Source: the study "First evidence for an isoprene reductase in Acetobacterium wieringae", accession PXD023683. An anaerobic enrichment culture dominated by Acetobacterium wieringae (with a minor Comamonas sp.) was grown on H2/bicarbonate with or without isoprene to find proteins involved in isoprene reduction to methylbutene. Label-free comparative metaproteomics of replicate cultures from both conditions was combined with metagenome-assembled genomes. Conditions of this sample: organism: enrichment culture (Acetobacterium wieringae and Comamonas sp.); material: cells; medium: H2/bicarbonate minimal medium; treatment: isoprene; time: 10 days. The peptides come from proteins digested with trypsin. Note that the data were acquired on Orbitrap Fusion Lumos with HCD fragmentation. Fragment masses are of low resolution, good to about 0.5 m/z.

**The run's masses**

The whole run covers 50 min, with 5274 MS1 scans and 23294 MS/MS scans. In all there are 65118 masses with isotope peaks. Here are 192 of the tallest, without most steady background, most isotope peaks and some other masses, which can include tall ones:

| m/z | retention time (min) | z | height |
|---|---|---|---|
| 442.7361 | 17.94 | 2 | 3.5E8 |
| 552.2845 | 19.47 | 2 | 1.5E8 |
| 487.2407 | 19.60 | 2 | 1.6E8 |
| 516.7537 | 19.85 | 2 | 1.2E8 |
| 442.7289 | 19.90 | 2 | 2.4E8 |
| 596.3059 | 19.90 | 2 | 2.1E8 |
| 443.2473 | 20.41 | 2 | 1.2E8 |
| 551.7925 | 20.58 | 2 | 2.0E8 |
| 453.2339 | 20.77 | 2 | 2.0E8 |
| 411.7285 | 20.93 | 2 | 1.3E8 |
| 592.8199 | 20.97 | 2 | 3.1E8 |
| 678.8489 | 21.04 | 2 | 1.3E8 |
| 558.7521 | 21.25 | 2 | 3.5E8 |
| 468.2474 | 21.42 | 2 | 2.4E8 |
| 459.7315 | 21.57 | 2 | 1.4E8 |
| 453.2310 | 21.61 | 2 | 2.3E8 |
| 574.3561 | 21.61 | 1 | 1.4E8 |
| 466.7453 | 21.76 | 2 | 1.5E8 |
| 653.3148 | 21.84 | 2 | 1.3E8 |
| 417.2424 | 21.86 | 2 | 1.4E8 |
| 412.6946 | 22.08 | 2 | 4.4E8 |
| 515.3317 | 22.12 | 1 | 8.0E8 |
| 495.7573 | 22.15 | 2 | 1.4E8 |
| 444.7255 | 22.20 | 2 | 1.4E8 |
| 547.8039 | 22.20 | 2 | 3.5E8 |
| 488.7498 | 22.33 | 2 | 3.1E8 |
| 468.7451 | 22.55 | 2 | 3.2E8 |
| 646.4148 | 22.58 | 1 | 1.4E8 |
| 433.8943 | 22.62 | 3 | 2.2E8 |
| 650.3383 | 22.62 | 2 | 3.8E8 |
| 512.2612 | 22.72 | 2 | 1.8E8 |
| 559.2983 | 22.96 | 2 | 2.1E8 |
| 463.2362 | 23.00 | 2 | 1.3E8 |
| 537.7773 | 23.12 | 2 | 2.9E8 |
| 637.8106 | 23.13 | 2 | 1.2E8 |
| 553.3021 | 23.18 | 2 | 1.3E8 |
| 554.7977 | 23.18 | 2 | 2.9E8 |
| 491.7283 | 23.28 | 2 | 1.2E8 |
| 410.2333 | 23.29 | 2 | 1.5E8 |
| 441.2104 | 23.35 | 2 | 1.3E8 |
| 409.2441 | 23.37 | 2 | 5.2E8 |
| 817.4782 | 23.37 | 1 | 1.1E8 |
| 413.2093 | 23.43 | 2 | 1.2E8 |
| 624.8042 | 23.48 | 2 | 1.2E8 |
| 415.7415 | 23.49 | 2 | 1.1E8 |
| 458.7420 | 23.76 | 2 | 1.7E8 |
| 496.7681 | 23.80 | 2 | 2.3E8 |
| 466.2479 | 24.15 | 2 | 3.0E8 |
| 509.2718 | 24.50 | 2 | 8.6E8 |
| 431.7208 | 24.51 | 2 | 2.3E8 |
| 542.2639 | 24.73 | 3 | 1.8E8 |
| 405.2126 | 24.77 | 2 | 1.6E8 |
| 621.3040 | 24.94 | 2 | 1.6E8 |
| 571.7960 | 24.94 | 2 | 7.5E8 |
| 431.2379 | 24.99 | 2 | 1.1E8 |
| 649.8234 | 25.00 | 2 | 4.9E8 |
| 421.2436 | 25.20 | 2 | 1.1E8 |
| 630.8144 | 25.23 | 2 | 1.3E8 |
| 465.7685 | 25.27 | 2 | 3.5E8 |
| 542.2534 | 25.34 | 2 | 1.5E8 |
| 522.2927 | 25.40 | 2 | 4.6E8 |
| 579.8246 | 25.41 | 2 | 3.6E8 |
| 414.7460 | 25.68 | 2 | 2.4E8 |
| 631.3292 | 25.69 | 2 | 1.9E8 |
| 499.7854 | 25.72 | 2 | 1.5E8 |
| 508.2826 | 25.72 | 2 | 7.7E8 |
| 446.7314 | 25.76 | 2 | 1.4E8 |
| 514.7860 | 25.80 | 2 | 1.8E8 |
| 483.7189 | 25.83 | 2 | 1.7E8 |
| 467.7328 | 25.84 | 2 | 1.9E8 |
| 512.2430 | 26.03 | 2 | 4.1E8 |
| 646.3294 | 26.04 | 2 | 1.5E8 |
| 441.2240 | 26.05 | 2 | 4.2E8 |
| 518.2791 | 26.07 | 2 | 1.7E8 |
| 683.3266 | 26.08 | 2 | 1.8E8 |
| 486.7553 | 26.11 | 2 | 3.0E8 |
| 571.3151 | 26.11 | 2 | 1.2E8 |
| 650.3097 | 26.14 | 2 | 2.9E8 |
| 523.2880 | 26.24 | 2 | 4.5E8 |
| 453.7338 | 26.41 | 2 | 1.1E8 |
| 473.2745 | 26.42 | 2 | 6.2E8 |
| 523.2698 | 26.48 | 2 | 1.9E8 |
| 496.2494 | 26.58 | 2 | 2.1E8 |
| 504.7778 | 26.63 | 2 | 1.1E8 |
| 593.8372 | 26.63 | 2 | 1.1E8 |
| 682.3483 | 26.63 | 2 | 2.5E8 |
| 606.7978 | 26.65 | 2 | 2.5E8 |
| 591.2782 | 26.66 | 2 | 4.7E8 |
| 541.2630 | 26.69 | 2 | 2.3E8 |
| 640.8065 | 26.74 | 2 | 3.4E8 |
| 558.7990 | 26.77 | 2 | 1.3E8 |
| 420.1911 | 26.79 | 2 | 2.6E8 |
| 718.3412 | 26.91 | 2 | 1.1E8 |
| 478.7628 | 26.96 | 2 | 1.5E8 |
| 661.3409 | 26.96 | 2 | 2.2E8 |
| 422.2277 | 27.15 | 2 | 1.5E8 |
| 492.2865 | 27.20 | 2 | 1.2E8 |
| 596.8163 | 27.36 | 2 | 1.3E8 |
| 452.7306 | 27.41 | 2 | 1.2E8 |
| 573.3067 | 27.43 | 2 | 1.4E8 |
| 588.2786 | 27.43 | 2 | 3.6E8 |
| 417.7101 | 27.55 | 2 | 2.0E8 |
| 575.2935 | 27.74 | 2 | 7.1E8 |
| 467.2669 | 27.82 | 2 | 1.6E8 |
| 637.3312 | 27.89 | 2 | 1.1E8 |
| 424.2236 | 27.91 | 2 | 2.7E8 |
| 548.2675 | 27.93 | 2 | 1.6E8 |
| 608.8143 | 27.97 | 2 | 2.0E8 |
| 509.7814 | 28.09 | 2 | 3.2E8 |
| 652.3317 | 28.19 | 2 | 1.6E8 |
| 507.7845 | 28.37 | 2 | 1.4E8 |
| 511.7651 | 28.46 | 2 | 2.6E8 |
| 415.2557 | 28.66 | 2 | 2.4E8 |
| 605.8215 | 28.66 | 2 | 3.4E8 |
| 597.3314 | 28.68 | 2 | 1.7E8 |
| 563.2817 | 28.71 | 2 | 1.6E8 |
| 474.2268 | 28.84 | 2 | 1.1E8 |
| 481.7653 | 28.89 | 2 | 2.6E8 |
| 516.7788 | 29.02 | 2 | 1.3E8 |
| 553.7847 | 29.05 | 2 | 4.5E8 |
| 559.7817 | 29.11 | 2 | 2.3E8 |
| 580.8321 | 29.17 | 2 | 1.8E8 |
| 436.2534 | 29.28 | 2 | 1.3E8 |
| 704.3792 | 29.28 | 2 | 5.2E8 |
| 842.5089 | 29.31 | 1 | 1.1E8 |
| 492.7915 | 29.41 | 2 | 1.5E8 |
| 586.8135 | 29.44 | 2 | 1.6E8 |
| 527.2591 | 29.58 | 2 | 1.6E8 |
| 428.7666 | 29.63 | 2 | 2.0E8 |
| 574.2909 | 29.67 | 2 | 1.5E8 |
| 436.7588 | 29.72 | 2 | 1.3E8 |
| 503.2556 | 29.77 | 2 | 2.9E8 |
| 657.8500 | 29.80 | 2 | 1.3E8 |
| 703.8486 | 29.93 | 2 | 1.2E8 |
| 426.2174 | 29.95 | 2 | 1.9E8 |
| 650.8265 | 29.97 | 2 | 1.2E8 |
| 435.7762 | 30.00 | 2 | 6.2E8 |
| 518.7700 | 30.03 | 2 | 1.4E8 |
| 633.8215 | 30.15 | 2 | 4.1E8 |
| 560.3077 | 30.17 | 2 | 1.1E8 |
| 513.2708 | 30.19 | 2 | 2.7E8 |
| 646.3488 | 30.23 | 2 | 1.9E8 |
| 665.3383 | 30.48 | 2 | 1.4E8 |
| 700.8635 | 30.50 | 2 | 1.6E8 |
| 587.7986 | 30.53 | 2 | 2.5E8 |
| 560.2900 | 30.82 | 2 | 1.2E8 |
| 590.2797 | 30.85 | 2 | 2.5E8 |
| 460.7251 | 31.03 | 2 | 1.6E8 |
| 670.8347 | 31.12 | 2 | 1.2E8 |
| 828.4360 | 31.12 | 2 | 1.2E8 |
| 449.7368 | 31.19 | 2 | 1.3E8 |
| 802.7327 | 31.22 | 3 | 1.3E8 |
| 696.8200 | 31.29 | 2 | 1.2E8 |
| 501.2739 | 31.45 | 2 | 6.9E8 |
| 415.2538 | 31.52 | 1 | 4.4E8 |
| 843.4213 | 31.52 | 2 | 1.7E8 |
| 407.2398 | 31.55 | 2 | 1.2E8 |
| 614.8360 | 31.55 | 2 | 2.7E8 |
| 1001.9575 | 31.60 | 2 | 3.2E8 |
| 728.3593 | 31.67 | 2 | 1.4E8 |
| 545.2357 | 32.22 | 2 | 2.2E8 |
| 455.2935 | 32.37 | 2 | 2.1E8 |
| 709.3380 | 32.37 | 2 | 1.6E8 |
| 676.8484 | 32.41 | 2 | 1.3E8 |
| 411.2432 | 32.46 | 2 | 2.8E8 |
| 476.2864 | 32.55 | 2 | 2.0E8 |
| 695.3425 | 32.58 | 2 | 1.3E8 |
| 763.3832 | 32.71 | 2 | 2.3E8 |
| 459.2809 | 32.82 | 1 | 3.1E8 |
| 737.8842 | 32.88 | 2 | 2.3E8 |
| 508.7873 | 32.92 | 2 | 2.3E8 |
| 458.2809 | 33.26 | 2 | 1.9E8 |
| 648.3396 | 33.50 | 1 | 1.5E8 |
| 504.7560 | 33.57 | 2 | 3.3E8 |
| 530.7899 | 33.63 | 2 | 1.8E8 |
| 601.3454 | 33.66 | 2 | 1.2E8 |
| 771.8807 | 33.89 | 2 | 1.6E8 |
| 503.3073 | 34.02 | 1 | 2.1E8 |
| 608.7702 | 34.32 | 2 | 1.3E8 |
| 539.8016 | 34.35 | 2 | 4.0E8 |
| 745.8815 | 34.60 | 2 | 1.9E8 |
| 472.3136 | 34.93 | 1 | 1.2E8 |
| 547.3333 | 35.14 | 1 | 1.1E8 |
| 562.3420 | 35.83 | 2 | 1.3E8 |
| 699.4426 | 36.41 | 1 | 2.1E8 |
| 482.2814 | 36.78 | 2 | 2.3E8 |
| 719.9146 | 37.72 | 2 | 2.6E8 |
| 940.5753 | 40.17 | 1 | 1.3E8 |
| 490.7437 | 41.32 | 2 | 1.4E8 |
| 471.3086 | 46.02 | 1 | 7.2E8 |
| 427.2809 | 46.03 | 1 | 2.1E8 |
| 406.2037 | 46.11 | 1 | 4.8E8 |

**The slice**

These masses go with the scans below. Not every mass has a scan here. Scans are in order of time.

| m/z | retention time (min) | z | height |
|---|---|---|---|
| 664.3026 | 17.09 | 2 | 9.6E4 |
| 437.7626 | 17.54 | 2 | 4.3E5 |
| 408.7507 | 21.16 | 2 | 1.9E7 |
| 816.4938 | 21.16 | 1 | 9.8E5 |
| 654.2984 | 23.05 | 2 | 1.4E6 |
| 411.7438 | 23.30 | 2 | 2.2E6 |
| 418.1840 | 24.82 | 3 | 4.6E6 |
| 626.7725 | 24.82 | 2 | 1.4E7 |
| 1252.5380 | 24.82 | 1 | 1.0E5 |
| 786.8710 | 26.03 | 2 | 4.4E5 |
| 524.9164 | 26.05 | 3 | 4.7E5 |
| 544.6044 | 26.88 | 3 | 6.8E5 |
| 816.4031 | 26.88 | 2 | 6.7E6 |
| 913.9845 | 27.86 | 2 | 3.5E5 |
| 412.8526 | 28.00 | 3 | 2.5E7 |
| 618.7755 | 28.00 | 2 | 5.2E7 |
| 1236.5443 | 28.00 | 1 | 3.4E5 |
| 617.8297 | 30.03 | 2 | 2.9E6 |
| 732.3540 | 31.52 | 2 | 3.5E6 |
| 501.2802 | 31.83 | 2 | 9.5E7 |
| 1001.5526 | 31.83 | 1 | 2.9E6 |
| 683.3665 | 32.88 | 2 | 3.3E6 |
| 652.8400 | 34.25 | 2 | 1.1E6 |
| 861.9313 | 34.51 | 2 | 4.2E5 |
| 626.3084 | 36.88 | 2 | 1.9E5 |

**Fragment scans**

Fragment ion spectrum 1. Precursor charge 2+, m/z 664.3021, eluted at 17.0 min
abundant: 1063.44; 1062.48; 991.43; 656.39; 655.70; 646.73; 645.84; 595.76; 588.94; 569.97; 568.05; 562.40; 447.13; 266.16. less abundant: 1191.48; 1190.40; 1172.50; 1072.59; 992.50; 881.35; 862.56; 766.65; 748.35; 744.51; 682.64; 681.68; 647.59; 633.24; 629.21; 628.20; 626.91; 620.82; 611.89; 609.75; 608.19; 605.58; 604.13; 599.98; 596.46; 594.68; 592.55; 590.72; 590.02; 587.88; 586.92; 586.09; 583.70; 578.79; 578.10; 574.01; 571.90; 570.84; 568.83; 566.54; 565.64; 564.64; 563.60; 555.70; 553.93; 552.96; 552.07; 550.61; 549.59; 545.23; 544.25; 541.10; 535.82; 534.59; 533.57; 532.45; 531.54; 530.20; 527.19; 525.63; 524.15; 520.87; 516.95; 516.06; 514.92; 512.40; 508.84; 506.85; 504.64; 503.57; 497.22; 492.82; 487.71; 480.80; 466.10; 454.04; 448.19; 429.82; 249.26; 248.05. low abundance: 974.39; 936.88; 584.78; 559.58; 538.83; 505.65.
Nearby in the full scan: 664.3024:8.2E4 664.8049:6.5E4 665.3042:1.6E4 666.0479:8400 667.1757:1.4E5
Peak identities: 447.13 (y(5)), 562.40 (y(6)), 862.56 (y(9)), 991.43 (y(10)), 1062.48 (y(11)), 1190.40 (y(12)), 595.76 (y(12)²⁺), 266.16 (b(2)), 466.10 (b(4)), 881.35 (b(8)), 544.25 (y(6)-H2O), 545.23 (y(6)-NH3), 974.39 (y(10)-NH3), 1172.50 (y(12)-H2O), 248.05 (b(2)-H2O), 655.70 (p-H2O²⁺), 992.50 (y(10) iso1), 1063.44 (y(11) iso1)
Peptide: HKAENGEN(+0.98)GTGGR (0.99)

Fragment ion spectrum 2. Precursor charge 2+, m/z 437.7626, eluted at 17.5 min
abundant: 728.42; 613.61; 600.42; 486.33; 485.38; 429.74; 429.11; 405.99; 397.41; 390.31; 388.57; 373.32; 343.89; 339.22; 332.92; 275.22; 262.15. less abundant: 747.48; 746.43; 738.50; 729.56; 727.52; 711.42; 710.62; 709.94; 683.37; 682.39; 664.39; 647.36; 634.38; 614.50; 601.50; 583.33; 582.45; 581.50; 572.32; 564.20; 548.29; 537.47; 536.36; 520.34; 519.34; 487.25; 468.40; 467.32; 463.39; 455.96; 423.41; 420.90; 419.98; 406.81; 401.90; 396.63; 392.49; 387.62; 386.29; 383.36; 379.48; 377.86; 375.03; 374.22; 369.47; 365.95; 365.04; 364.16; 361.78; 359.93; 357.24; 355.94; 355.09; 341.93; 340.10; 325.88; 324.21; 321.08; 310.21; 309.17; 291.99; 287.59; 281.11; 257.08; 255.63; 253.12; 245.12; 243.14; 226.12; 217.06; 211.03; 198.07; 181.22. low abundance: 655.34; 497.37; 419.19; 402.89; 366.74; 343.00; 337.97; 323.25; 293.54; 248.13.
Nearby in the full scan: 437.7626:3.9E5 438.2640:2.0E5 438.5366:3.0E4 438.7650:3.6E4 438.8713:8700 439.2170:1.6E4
Peak identities: 275.22 (y(2)), 485.38 (y(4)), 613.61 (y(5)), 727.52 (y(6)), 262.15 (b(2)), 390.31 (b(3)), 600.42 (b(5)), 728.42 (b(6)), 245.12 (b(2)-NH3), 583.33 (b(5)-NH3), 429.11 (p-H2O²⁺), 486.33 (y(4) iso1), 601.50 (b(5) iso1), 614.50 (y(5) iso1)
Peptide: M(+15.99)NKPLKK (0.90)

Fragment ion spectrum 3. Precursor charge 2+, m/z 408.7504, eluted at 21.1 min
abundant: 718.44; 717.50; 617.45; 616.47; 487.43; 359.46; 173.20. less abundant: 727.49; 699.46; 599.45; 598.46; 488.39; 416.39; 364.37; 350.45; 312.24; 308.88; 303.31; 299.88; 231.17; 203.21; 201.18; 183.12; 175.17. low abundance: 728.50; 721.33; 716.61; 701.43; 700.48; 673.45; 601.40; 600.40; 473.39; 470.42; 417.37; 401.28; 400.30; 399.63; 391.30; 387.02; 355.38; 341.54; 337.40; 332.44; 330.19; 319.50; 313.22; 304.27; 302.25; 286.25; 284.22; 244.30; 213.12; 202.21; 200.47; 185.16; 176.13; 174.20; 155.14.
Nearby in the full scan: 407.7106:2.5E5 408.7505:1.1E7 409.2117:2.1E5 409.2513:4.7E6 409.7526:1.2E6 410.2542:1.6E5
Peak identities: 175.17 (y(1)), 303.31 (y(2)), 416.39 (y(3)), 487.43 (y(4)), 244.30 (y(4)²⁺), 616.47 (y(5)), 308.88 (y(5)²⁺), 717.50 (y(6)), 359.46 (y(6)²⁺), 201.18 (b(2)), 401.28 (b(4)), 286.25 (y(2)-NH3), 598.46 (y(5)-H2O), 299.88 (y(5)-H2O²⁺), 699.46 (y(6)-H2O), 183.12 (b(2)-H2O), 312.24 (b(3)-H2O), 173.20 (a(2)), 302.25 (a(3)), 417.37 (y(3) iso1), 488.39 (y(4) iso1), 617.45 (y(5) iso1), 718.44 (y(6) iso1)
Peptide: VTEAIKR (0.95)

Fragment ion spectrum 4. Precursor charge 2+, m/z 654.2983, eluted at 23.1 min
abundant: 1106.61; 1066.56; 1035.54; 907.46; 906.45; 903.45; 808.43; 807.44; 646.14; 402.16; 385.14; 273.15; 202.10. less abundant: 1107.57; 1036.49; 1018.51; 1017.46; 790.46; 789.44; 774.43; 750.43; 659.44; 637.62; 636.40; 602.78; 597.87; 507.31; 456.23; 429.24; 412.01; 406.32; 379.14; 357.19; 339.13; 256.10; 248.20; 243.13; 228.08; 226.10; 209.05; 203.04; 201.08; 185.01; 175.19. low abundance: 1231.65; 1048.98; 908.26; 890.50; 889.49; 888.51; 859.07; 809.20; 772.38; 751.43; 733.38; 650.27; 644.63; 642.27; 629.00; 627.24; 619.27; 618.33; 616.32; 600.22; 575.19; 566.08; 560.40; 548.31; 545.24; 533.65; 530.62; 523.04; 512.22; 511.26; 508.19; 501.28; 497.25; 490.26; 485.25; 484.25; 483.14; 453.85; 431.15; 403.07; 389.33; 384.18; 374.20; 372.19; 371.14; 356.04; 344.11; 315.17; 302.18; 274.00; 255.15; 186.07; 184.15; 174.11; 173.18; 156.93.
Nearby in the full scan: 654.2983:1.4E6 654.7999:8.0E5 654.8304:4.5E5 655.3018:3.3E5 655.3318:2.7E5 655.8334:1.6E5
Peak identities: 248.20 (y(2)), 379.14 (y(3)), 507.31 (y(4)), 636.40 (y(5)), 750.43 (y(6)), 807.44 (y(7)), 906.45 (y(8)), 1035.54 (y(9)), 1106.61 (y(10)), 202.10 (b(2)), 273.15 (b(3)), 402.16 (b(4)), 501.28 (b(5)), 490.26 (y(4)-NH3), 618.33 (y(5)-H2O), 733.38 (y(6)-NH3), 789.44 (y(7)-H2O), 790.46 (y(7)-NH3), 888.51 (y(8)-H2O), 889.49 (y(8)-NH3), 1017.46 (y(9)-H2O), 184.15 (b(2)-H2O), 185.01 (b(2)-NH3), 255.15 (b(3)-H2O), 256.10 (b(3)-NH3), 384.18 (b(4)-H2O), 385.14 (b(4)-NH3), 484.25 (b(5)-NH3), 374.20 (a(4)), 403.07 (b(4) iso1), 508.19 (y(4) iso1), 751.43 (y(6) iso1), 808.43 (y(7) iso1), 890.50 (y(8)-NH3 iso1), 907.46 (y(8) iso1), 1036.49 (y(9) iso1), 1107.57 (y(10) iso1)
Peptide: SNAEVGNEQMTK (0.99)

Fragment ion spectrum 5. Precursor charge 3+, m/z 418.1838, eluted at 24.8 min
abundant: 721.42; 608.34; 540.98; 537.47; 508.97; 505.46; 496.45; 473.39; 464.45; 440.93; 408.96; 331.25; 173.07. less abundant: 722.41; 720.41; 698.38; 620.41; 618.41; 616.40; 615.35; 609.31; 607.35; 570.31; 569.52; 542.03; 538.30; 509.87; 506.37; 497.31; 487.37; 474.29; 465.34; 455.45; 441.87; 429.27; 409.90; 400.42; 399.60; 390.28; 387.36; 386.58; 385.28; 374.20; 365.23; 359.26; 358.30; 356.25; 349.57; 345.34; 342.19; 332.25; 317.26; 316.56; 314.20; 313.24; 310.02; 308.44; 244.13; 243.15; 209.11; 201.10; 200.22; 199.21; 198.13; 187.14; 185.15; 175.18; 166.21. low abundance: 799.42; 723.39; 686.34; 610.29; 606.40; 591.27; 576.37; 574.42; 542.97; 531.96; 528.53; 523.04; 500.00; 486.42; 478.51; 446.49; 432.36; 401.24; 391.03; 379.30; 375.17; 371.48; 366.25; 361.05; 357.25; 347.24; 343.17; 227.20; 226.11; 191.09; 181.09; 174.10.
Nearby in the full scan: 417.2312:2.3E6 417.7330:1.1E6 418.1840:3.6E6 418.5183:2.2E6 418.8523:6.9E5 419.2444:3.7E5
Peak identities: 175.18 (y(1)), 331.25 (y(2)), 166.21 (y(2)²⁺), 390.28 (y(5)²⁺), 440.93 (y(6)²⁺), 505.46 (y(7)²⁺), 540.98 (y(8)²⁺), 569.52 (y(9)²⁺), 173.07 (b(2)), 244.13 (b(3)), 615.35 (y(4)-NH3)
Peptide: DGAETM(+15.99)WDRR (0.99)

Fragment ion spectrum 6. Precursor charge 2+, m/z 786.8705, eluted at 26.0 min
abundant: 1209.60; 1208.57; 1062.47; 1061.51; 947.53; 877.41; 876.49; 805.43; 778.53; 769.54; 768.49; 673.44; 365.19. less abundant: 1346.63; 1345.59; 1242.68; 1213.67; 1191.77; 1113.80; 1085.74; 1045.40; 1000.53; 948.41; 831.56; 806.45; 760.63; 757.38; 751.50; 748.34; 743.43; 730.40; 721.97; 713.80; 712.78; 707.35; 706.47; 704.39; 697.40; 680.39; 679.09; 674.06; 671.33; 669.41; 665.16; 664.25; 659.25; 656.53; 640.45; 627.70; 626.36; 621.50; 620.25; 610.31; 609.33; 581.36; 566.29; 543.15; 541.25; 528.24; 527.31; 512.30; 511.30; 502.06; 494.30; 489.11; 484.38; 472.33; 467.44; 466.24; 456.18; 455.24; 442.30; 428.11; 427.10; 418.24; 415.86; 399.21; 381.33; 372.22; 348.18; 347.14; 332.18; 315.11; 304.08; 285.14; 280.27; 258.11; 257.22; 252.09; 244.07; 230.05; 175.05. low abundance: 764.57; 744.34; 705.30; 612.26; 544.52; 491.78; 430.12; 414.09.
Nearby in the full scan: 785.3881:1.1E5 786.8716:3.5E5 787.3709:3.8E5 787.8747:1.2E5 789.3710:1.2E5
Peak identities: 175.05 (y(1)), 304.08 (y(2)), 418.24 (y(4)), 620.25 (y(6)), 748.34 (y(7)), 805.43 (y(8)), 876.49 (y(9)), 947.53 (y(10)), 1061.51 (y(11)), 1208.57 (y(12)), 1345.59 (y(13)), 673.44 (y(13)²⁺), 365.19 (b(3)), 512.30 (b(4)), 626.36 (b(5)), 697.40 (b(6)), 768.49 (b(7)), 472.33 (y(5)-NH3), 347.14 (b(3)-H2O), 348.18 (b(3)-NH3), 494.30 (b(4)-H2O), 609.33 (b(5)-NH3), 680.39 (b(6)-NH3), 751.50 (b(7)-NH3), 484.38 (a(4)), 669.41 (a(6)), 730.40 (y(7)-H2O or y(14)²⁺), 806.45 (y(8) iso1), 877.41 (y(9) iso1), 948.41 (y(10) iso1), 1062.47 (y(11) iso1), 1209.60 (y(12) iso1), 1346.63 (y(13) iso1)
Peptide: INHFNAAGQMAGGER (0.99)

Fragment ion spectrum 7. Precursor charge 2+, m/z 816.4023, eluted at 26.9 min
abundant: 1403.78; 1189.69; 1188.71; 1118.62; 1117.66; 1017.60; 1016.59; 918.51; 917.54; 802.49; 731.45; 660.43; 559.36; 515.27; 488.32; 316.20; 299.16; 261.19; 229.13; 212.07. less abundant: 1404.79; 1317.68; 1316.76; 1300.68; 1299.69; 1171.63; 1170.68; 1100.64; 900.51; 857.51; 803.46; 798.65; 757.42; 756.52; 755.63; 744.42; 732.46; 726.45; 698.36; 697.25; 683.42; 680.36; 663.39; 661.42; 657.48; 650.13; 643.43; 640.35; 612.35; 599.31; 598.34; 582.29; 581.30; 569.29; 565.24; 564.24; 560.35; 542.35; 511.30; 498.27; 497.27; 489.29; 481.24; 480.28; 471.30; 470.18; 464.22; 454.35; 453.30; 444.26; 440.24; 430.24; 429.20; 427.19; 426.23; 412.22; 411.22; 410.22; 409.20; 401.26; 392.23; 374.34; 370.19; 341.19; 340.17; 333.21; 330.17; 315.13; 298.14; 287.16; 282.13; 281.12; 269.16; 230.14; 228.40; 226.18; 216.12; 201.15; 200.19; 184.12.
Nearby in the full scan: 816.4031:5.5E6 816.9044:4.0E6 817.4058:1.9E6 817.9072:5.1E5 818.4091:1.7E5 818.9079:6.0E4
Peak identities: 261.19 (y(2)), 374.34 (y(3)), 488.32 (y(4)), 559.36 (y(5)), 660.43 (y(6)), 731.45 (y(7)), 802.49 (y(8)), 917.54 (y(9)), 1016.59 (y(10)), 1117.66 (y(11)), 1188.71 (y(12)), 1316.76 (y(13)), 1403.78 (y(14)), 229.13 (b(2)), 316.20 (b(3)), 444.26 (b(4)), 515.27 (b(5)), 471.30 (y(4)-NH3), 542.35 (y(5)-NH3), 643.43 (y(6)-NH3), 900.51 (y(9)-NH3), 1100.64 (y(11)-NH3), 1170.68 (y(12)-H2O), 1299.69 (y(13)-NH3), 212.07 (b(2)-NH3), 298.14 (b(3)-H2O), 299.16 (b(3)-NH3), 426.23 (b(4)-H2O), 427.19 (b(4)-NH3), 497.27 (b(5)-H2O), 498.27 (b(5)-NH3), 598.34 (b(6)-H2O), 201.15 (a(2)), 489.29 (y(4) iso1), 560.35 (y(5) iso1), 661.42 (y(6) iso1), 732.46 (y(7) iso1), 803.46 (y(8) iso1), 918.51 (y(9) iso1), 1017.60 (y(10) iso1), 1118.62 (y(11) iso1), 1189.69 (y(12) iso1), 1300.68 (y(13)-NH3 iso1), 1317.68 (y(13) iso1), 1404.79 (y(14) iso1)
Peptide: NNSQATVDAATANINK (0.99)

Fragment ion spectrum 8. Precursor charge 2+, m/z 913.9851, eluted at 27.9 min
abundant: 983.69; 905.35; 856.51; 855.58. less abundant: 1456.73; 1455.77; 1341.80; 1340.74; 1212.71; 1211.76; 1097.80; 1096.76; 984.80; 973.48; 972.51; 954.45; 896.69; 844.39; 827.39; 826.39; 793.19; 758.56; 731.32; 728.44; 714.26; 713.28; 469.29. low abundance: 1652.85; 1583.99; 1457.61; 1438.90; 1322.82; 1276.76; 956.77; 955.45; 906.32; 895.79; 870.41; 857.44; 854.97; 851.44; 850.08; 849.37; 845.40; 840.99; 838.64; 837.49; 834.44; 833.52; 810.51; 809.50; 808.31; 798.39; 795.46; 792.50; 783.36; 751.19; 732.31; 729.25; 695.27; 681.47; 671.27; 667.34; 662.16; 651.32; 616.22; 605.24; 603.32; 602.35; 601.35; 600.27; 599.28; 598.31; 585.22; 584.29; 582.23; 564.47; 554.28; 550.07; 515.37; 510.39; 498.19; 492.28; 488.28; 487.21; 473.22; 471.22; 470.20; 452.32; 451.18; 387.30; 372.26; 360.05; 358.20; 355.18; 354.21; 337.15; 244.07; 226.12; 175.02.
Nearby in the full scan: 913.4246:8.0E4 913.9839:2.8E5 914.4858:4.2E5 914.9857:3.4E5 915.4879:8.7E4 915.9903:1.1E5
Peak identities: 175.02 (y(1)), 387.30 (y(3)), 488.28 (y(4)), 602.35 (y(5)), 758.56 (y(7)), 855.58 (y(8)), 983.69 (y(9)), 1096.76 (y(10)), 1211.76 (y(11)), 1340.74 (y(12)), 1455.77 (y(13)), 728.44 (y(13)²⁺), 792.50 (y(14)²⁺), 487.21 (b(4)), 616.22 (b(5)), 731.32 (b(6)), 844.39 (b(7)), 972.51 (b(8)), 1652.85 (b(15)), 837.49 (y(8)-H2O), 226.12 (b(2)-H2O), 469.29 (b(4)-H2O), 598.31 (b(5)-H2O), 713.28 (b(6)-H2O), 826.39 (b(7)-H2O), 954.45 (b(8)-H2O), 905.35 (p-H2O²⁺), 603.32 (y(5) iso1), 732.31 (b(6) iso1), 845.40 (b(7) iso1), 856.51 (y(8) iso1), 973.48 (b(8) iso1), 984.80 (y(9) iso1), 1097.80 (y(10) iso1), 1212.71 (y(11) iso1), 1341.80 (y(12) iso1), 1456.73 (y(13) iso1)
Peptide: ENKDEDLKPGVNTLVR (0.99)

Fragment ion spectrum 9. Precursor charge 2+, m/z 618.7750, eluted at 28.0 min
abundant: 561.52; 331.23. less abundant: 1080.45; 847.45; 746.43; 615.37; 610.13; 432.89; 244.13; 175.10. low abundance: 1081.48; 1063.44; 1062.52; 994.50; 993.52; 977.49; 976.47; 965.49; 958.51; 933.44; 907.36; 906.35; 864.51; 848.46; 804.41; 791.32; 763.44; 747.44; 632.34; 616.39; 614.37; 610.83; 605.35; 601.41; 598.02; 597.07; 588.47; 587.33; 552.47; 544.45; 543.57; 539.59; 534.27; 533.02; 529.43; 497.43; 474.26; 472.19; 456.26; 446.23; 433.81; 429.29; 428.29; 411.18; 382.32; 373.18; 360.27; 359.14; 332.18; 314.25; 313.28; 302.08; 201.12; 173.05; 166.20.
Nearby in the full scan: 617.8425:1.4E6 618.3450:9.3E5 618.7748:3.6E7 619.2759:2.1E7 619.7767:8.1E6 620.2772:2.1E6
Relative to scan 5, this peptide measures about 15.99 Da lighter. The peaks in common include that scan's b(2), b(3), y(1) and y(2). Shifted by that mass, divided by the ion's charge: that scan's y(6)²⁺ to 432.89, y(7)²⁺ to 497.43, y(8)²⁺ to 533.02, y(9)²⁺ to 561.52.
Peak identities: 175.10 (y(1)), 331.23 (y(2)), 432.89 (y(6)²⁺), 497.43 (y(7)²⁺), 533.02 (y(8)²⁺), 561.52 (y(9)²⁺), 173.05 (b(2)), 244.13 (b(3)), 373.18 (b(4)), 474.26 (b(5)), 605.35 (b(6)), 791.32 (b(7)), 906.35 (b(8)), 1062.52 (b(9)), 313.28 (y(2)-H2O), 429.29 (y(3)-NH3), 615.37 (y(4)-NH3), 746.43 (y(5)-NH3), 847.45 (y(6)-NH3), 976.47 (y(7)-NH3), 456.26 (b(5)-H2O), 587.33 (b(6)-H2O), 610.13 (p-H2O²⁺), 616.39 (y(4)-NH3 iso1), 747.44 (y(5)-NH3 iso1), 848.46 (y(6)-NH3 iso1), 907.36 (b(8) iso1), 977.49 (y(7)-NH3 iso1), 1063.44 (b(9) iso1)
Peptide: DGAETMWDRR (0.99)

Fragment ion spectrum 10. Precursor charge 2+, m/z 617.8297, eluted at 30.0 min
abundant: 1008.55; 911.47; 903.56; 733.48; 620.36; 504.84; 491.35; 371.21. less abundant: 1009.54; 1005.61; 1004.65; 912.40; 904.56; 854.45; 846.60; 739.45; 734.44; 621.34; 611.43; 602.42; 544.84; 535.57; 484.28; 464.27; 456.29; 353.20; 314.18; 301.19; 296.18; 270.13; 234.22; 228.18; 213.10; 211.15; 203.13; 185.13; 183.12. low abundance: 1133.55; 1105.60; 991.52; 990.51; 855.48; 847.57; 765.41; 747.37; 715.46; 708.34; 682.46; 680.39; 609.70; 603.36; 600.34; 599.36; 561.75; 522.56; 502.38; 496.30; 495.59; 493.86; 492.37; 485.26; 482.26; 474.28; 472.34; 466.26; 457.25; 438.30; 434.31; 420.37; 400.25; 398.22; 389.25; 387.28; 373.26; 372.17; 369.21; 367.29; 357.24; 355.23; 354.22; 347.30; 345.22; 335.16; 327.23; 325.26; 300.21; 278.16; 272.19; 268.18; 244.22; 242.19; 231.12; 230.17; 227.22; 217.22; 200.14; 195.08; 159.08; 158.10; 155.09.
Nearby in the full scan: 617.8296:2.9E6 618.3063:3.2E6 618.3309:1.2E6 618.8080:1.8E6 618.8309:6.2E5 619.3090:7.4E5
Peak identities: 234.22 (y(2)), 347.30 (y(3)), 434.31 (y(4)), 491.35 (y(5)), 620.36 (y(6)), 733.48 (y(7)), 846.60 (y(8)), 903.56 (y(9)), 1004.65 (y(10)), 231.12 (b(2)), 389.25 (b(4)), 502.38 (b(5)), 217.22 (y(2)-NH3), 602.42 (y(6)-H2O), 715.46 (y(7)-H2O), 213.10 (b(2)-H2O), 314.18 (b(3)-H2O), 371.21 (b(4)-H2O), 484.28 (b(5)-H2O), 203.13 (a(2)), 372.17 (b(4)-H2O iso1), 485.26 (b(5)-H2O iso1), 492.37 (y(5) iso1), 621.34 (y(6) iso1), 734.44 (y(7) iso1), 847.57 (y(8) iso1), 904.56 (y(9) iso1), 1005.61 (y(10) iso1)
Peptide: ETTGLIEGSISK (0.99)

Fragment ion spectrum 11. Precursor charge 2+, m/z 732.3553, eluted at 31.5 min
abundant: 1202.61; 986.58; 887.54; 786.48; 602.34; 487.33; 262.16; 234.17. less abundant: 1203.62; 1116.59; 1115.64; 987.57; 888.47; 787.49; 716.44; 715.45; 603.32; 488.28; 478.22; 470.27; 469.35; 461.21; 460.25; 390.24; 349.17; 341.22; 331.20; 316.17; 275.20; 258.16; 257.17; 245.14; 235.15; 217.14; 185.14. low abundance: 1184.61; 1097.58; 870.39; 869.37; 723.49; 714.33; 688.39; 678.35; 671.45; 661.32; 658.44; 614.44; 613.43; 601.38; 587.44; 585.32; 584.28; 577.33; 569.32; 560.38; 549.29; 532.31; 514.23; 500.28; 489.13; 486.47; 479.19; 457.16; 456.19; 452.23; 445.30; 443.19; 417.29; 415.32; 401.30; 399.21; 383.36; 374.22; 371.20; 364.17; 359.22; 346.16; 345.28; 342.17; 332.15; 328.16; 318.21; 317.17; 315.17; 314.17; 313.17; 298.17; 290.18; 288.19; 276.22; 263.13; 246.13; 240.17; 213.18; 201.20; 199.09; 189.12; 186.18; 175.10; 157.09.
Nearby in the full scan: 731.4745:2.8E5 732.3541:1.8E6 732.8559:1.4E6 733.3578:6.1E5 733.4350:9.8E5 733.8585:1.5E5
Peak identities: 275.20 (y(2)), 390.24 (y(3)), 487.33 (y(4)), 602.34 (y(5)), 715.45 (y(6)), 786.48 (y(7)), 887.54 (y(8)), 986.58 (y(9)), 1115.64 (y(10)), 1202.61 (y(11)), 262.16 (b(2)), 349.17 (b(3)), 478.22 (b(4)), 577.33 (b(5)), 678.35 (b(6)), 257.17 (y(2)-H2O), 258.16 (y(2)-NH3), 469.35 (y(4)-H2O), 470.27 (y(4)-NH3), 584.28 (y(5)-H2O), 585.32 (y(5)-NH3), 1097.58 (y(10)-H2O), 1184.61 (y(11)-H2O), 245.14 (b(2)-NH3), 331.20 (b(3)-H2O), 460.25 (b(4)-H2O), 560.38 (b(5)-NH3), 661.32 (b(6)-NH3), 234.17 (a(2)), 479.19 (b(4) iso1), 488.28 (y(4) iso1), 603.32 (y(5) iso1), 716.44 (y(6) iso1), 787.49 (y(7) iso1), 888.47 (y(8) iso1), 987.57 (y(9) iso1), 1116.59 (y(10) iso1), 1203.62 (y(11) iso1)
Peptide: NFSEVTAIDPDQK (0.99)

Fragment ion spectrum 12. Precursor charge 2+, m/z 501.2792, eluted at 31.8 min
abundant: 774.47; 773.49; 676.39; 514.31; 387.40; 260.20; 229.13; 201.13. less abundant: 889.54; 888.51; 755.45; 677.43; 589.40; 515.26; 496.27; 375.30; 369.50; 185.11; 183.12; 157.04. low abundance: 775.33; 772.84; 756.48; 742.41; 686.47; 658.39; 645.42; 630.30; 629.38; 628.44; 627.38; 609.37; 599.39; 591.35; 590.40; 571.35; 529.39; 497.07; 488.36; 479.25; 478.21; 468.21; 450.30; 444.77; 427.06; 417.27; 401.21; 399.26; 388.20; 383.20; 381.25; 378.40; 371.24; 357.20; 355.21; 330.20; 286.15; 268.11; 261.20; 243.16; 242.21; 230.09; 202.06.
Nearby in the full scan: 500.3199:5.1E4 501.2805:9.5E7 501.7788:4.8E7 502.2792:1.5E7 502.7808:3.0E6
Peak identities: 260.20 (y(2)), 375.30 (y(3)), 488.36 (y(4)), 589.40 (y(5)), 676.39 (y(6)), 773.49 (y(7)), 387.40 (y(7)²⁺), 888.51 (y(8)), 444.77 (y(8)²⁺), 229.13 (b(2)), 514.31 (b(5)), 627.38 (b(6)), 742.41 (b(7)), 242.21 (y(2)-H2O), 571.35 (y(5)-H2O), 658.39 (y(6)-H2O), 755.45 (y(7)-H2O), 496.27 (b(5)-H2O), 609.37 (b(6)-H2O), 201.13 (a(2)), 599.39 (a(6)), 497.07 (b(5)-H2O iso1), 515.26 (b(5) iso1), 590.40 (y(5) iso1), 677.43 (y(6) iso1), 774.47 (y(7) iso1), 889.54 (y(8) iso1)
Peptide: IDPSTLDLK (0.99)

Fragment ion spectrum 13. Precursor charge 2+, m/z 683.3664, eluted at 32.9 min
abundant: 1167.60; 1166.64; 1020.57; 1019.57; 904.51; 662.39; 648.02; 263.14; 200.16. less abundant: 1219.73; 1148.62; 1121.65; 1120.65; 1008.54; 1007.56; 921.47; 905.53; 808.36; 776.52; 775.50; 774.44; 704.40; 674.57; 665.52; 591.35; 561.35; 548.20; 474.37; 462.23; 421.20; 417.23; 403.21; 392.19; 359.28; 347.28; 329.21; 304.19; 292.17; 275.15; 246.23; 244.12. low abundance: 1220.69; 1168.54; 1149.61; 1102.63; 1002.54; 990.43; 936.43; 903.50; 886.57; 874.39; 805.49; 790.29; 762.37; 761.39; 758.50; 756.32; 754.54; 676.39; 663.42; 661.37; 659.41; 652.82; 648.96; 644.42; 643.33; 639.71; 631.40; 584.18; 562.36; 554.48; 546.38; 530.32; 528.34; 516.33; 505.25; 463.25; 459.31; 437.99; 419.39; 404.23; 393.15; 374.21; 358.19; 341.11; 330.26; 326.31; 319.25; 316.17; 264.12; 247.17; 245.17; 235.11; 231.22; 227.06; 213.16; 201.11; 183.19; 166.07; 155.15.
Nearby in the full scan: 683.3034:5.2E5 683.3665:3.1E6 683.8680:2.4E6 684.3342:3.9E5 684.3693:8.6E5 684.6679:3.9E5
Peak identities: 246.23 (y(2)), 359.28 (y(3)), 474.37 (y(4)), 561.35 (y(5)), 662.39 (y(6)), 775.50 (y(7)), 904.51 (y(8)), 1019.57 (y(9)), 1166.64 (y(10)), 648.02 (y(11)²⁺), 200.16 (b(2)), 347.28 (b(3)), 462.23 (b(4)), 591.35 (b(5)), 704.40 (b(6)), 805.49 (b(7)), 403.21 (b(7)²⁺), 1007.56 (b(9)), 1120.65 (b(10)), 1219.73 (b(11)), 758.50 (y(7)-NH3), 886.57 (y(8)-H2O), 1002.54 (y(9)-NH3), 1148.62 (y(10)-H2O), 183.19 (b(2)-NH3), 329.21 (b(3)-H2O), 874.39 (b(8)-H2O), 990.43 (b(9)-NH3), 1102.63 (b(10)-H2O), 319.25 (a(3)), 676.39 (a(6)), 463.25 (b(4) iso1), 562.36 (y(5) iso1), 663.42 (y(6) iso1), 776.52 (y(7) iso1), 905.53 (y(8) iso1), 1008.54 (b(9) iso1), 1020.57 (y(9) iso1), 1121.65 (b(10) iso1), 1167.60 (y(10) iso1), 1220.69 (b(11) iso1)
Peptide: AKFDELTSDLVK (0.99)

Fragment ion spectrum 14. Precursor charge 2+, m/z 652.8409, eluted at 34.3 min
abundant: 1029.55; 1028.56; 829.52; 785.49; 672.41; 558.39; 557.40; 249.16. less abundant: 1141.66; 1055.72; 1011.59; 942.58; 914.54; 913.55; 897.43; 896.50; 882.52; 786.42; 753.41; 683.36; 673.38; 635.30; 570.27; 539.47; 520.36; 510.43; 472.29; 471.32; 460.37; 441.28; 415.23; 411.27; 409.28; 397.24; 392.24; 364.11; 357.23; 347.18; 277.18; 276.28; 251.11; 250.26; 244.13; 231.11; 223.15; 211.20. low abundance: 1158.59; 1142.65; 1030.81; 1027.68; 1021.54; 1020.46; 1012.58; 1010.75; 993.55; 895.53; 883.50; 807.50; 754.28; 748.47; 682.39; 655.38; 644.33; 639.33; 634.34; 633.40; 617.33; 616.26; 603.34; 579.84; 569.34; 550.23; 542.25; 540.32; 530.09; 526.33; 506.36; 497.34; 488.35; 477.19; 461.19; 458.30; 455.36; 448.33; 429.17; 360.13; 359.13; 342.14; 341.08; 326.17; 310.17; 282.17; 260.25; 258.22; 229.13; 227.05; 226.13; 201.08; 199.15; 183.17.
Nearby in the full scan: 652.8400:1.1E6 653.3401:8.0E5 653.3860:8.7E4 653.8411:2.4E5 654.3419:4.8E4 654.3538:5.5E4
Peak identities: 276.28 (y(2)), 347.18 (y(3)), 460.37 (y(4)), 557.40 (y(5)), 672.41 (y(6)), 785.49 (y(7)), 913.55 (y(8)), 1028.56 (y(9)), 1141.66 (y(10)), 277.18 (b(2)), 392.24 (b(3)), 520.36 (b(4)), 633.40 (b(5)), 748.47 (b(6)), 1158.59 (b(10)), 258.22 (y(2)-H2O), 655.38 (y(6)-NH3), 895.53 (y(8)-H2O), 896.50 (y(8)-NH3), 249.16 (a(2)), 364.11 (a(3)), 558.39 (y(5) iso1), 673.38 (y(6) iso1), 786.42 (y(7) iso1), 897.43 (y(8)-NH3 iso1), 914.54 (y(8) iso1), 1142.65 (y(10) iso1)
Peptide: YIDQLDPLAEK (0.99)

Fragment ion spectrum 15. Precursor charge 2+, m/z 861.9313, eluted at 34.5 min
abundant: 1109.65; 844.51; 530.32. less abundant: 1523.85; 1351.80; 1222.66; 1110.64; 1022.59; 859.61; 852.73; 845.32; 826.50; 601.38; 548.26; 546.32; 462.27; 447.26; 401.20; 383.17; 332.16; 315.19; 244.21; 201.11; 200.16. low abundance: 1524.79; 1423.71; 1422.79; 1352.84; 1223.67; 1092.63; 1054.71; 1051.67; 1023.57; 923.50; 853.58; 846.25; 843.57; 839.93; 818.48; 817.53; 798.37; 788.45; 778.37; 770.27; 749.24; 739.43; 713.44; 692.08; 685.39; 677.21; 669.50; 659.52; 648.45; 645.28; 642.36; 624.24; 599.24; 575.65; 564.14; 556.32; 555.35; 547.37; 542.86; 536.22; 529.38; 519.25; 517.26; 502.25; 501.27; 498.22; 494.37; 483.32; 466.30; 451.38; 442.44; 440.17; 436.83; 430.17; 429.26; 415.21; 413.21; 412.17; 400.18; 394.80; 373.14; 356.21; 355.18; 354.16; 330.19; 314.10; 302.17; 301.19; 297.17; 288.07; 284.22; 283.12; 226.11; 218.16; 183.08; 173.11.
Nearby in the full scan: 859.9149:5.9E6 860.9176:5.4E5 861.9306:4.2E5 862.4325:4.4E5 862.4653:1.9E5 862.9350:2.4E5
Peak identities: 218.16 (y(2)), 332.16 (y(3)), 447.26 (y(4)), 546.32 (y(5)), 659.52 (y(6)), 788.45 (y(7)), 859.61 (y(8)), 1022.59 (y(9)), 1109.65 (y(10)), 555.35 (y(10)²⁺), 1222.66 (y(11)), 1351.80 (y(12)), 1422.79 (y(13)), 1523.85 (y(14)), 826.50 (y(15)²⁺), 301.19 (b(3)), 501.27 (b(5)), 315.19 (y(3)-NH3), 529.38 (y(5)-NH3), 183.08 (b(2)-NH3), 283.12 (b(3)-H2O), 354.16 (b(4)-H2O), 483.32 (b(5)-H2O), 547.37 (y(5) iso1), 1023.57 (y(9) iso1), 1110.64 (y(10) iso1), 1223.67 (y(11) iso1), 1352.84 (y(12) iso1), 1423.71 (y(13) iso1), 1524.79 (y(14) iso1)
Peptide: AQTAEISYAEIVDNAK (0.99)

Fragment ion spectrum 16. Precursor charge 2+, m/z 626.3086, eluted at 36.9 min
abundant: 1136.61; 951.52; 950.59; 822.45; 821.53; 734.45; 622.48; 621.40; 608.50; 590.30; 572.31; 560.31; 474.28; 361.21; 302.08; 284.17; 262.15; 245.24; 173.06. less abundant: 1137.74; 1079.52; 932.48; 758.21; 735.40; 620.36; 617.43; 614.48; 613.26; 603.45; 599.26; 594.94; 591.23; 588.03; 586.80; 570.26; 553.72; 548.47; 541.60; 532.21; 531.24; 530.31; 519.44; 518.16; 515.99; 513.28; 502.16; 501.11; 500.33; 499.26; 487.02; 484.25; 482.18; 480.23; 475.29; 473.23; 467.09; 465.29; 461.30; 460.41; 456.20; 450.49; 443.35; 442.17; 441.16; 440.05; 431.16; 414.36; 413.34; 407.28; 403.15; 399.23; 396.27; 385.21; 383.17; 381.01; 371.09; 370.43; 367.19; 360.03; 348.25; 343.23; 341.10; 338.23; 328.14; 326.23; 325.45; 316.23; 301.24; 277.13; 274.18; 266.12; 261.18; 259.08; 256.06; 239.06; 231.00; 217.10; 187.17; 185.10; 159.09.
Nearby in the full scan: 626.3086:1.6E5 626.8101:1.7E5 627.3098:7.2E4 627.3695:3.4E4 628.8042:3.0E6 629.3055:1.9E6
Peak identities: 262.15 (y(2)), 361.21 (y(3)), 474.28 (y(4)), 621.40 (y(5)), 734.45 (y(6)), 821.53 (y(7)), 950.59 (y(8)), 1079.52 (y(9)), 1136.61 (y(10)), 173.06 (b(2)), 302.08 (b(3)), 431.16 (b(4)), 518.16 (b(5)), 343.23 (y(3)-H2O), 932.48 (y(8)-H2O), 284.17 (b(3)-H2O), 613.26 (b(6)-H2O), 274.18 (a(3)), 403.15 (a(4)), 617.43 (p-H2O²⁺), 475.29 (y(4) iso1), 622.48 (y(5) iso1), 735.40 (y(6) iso1), 822.45 (y(7) iso1), 951.52 (y(8) iso1), 1137.74 (y(10) iso1)
Peptide: N(+0.98)GEESLFLVDK (0.99)

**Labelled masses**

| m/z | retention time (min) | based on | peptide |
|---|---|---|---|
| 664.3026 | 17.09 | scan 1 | HKAENGEN(+0.98)GTGGR |
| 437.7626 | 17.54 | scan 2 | M(+15.99)NKPLKK |
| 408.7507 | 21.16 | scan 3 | VTEAIKR |
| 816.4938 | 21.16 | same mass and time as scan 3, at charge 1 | VTEAIKR |
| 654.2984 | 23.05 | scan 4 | SNAEVGNEQMTK |
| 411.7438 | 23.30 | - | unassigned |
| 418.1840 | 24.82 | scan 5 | DGAETM(+15.99)WDRR |
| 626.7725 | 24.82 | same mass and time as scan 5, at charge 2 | DGAETM(+15.99)WDRR |
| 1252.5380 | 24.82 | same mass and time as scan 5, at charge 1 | DGAETM(+15.99)WDRR |
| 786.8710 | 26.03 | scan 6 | INHFNAAGQMAGGER |
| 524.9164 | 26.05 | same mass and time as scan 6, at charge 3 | INHFNAAGQMAGGER |
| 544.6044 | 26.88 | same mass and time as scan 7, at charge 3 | NNSQATVDAATANINK |
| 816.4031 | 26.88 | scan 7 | NNSQATVDAATANINK |
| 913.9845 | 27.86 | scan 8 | ENKDEDLKPGVNTLVR |
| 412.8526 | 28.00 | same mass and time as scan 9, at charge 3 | DGAETMWDRR |
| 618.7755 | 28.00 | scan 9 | DGAETMWDRR |
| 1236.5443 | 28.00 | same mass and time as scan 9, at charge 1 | DGAETMWDRR |
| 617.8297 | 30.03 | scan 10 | ETTGLIEGSISK |
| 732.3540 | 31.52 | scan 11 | NFSEVTAIDPDQK |
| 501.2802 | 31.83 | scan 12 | IDPSTLDLK |
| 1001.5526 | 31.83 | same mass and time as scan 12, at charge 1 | IDPSTLDLK |
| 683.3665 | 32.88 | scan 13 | AKFDELTSDLVK |
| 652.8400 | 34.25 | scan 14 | YIDQLDPLAEK |
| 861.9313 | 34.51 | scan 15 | AQTAEISYAEIVDNAK |
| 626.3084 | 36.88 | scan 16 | N(+0.98)GEESLFLVDK |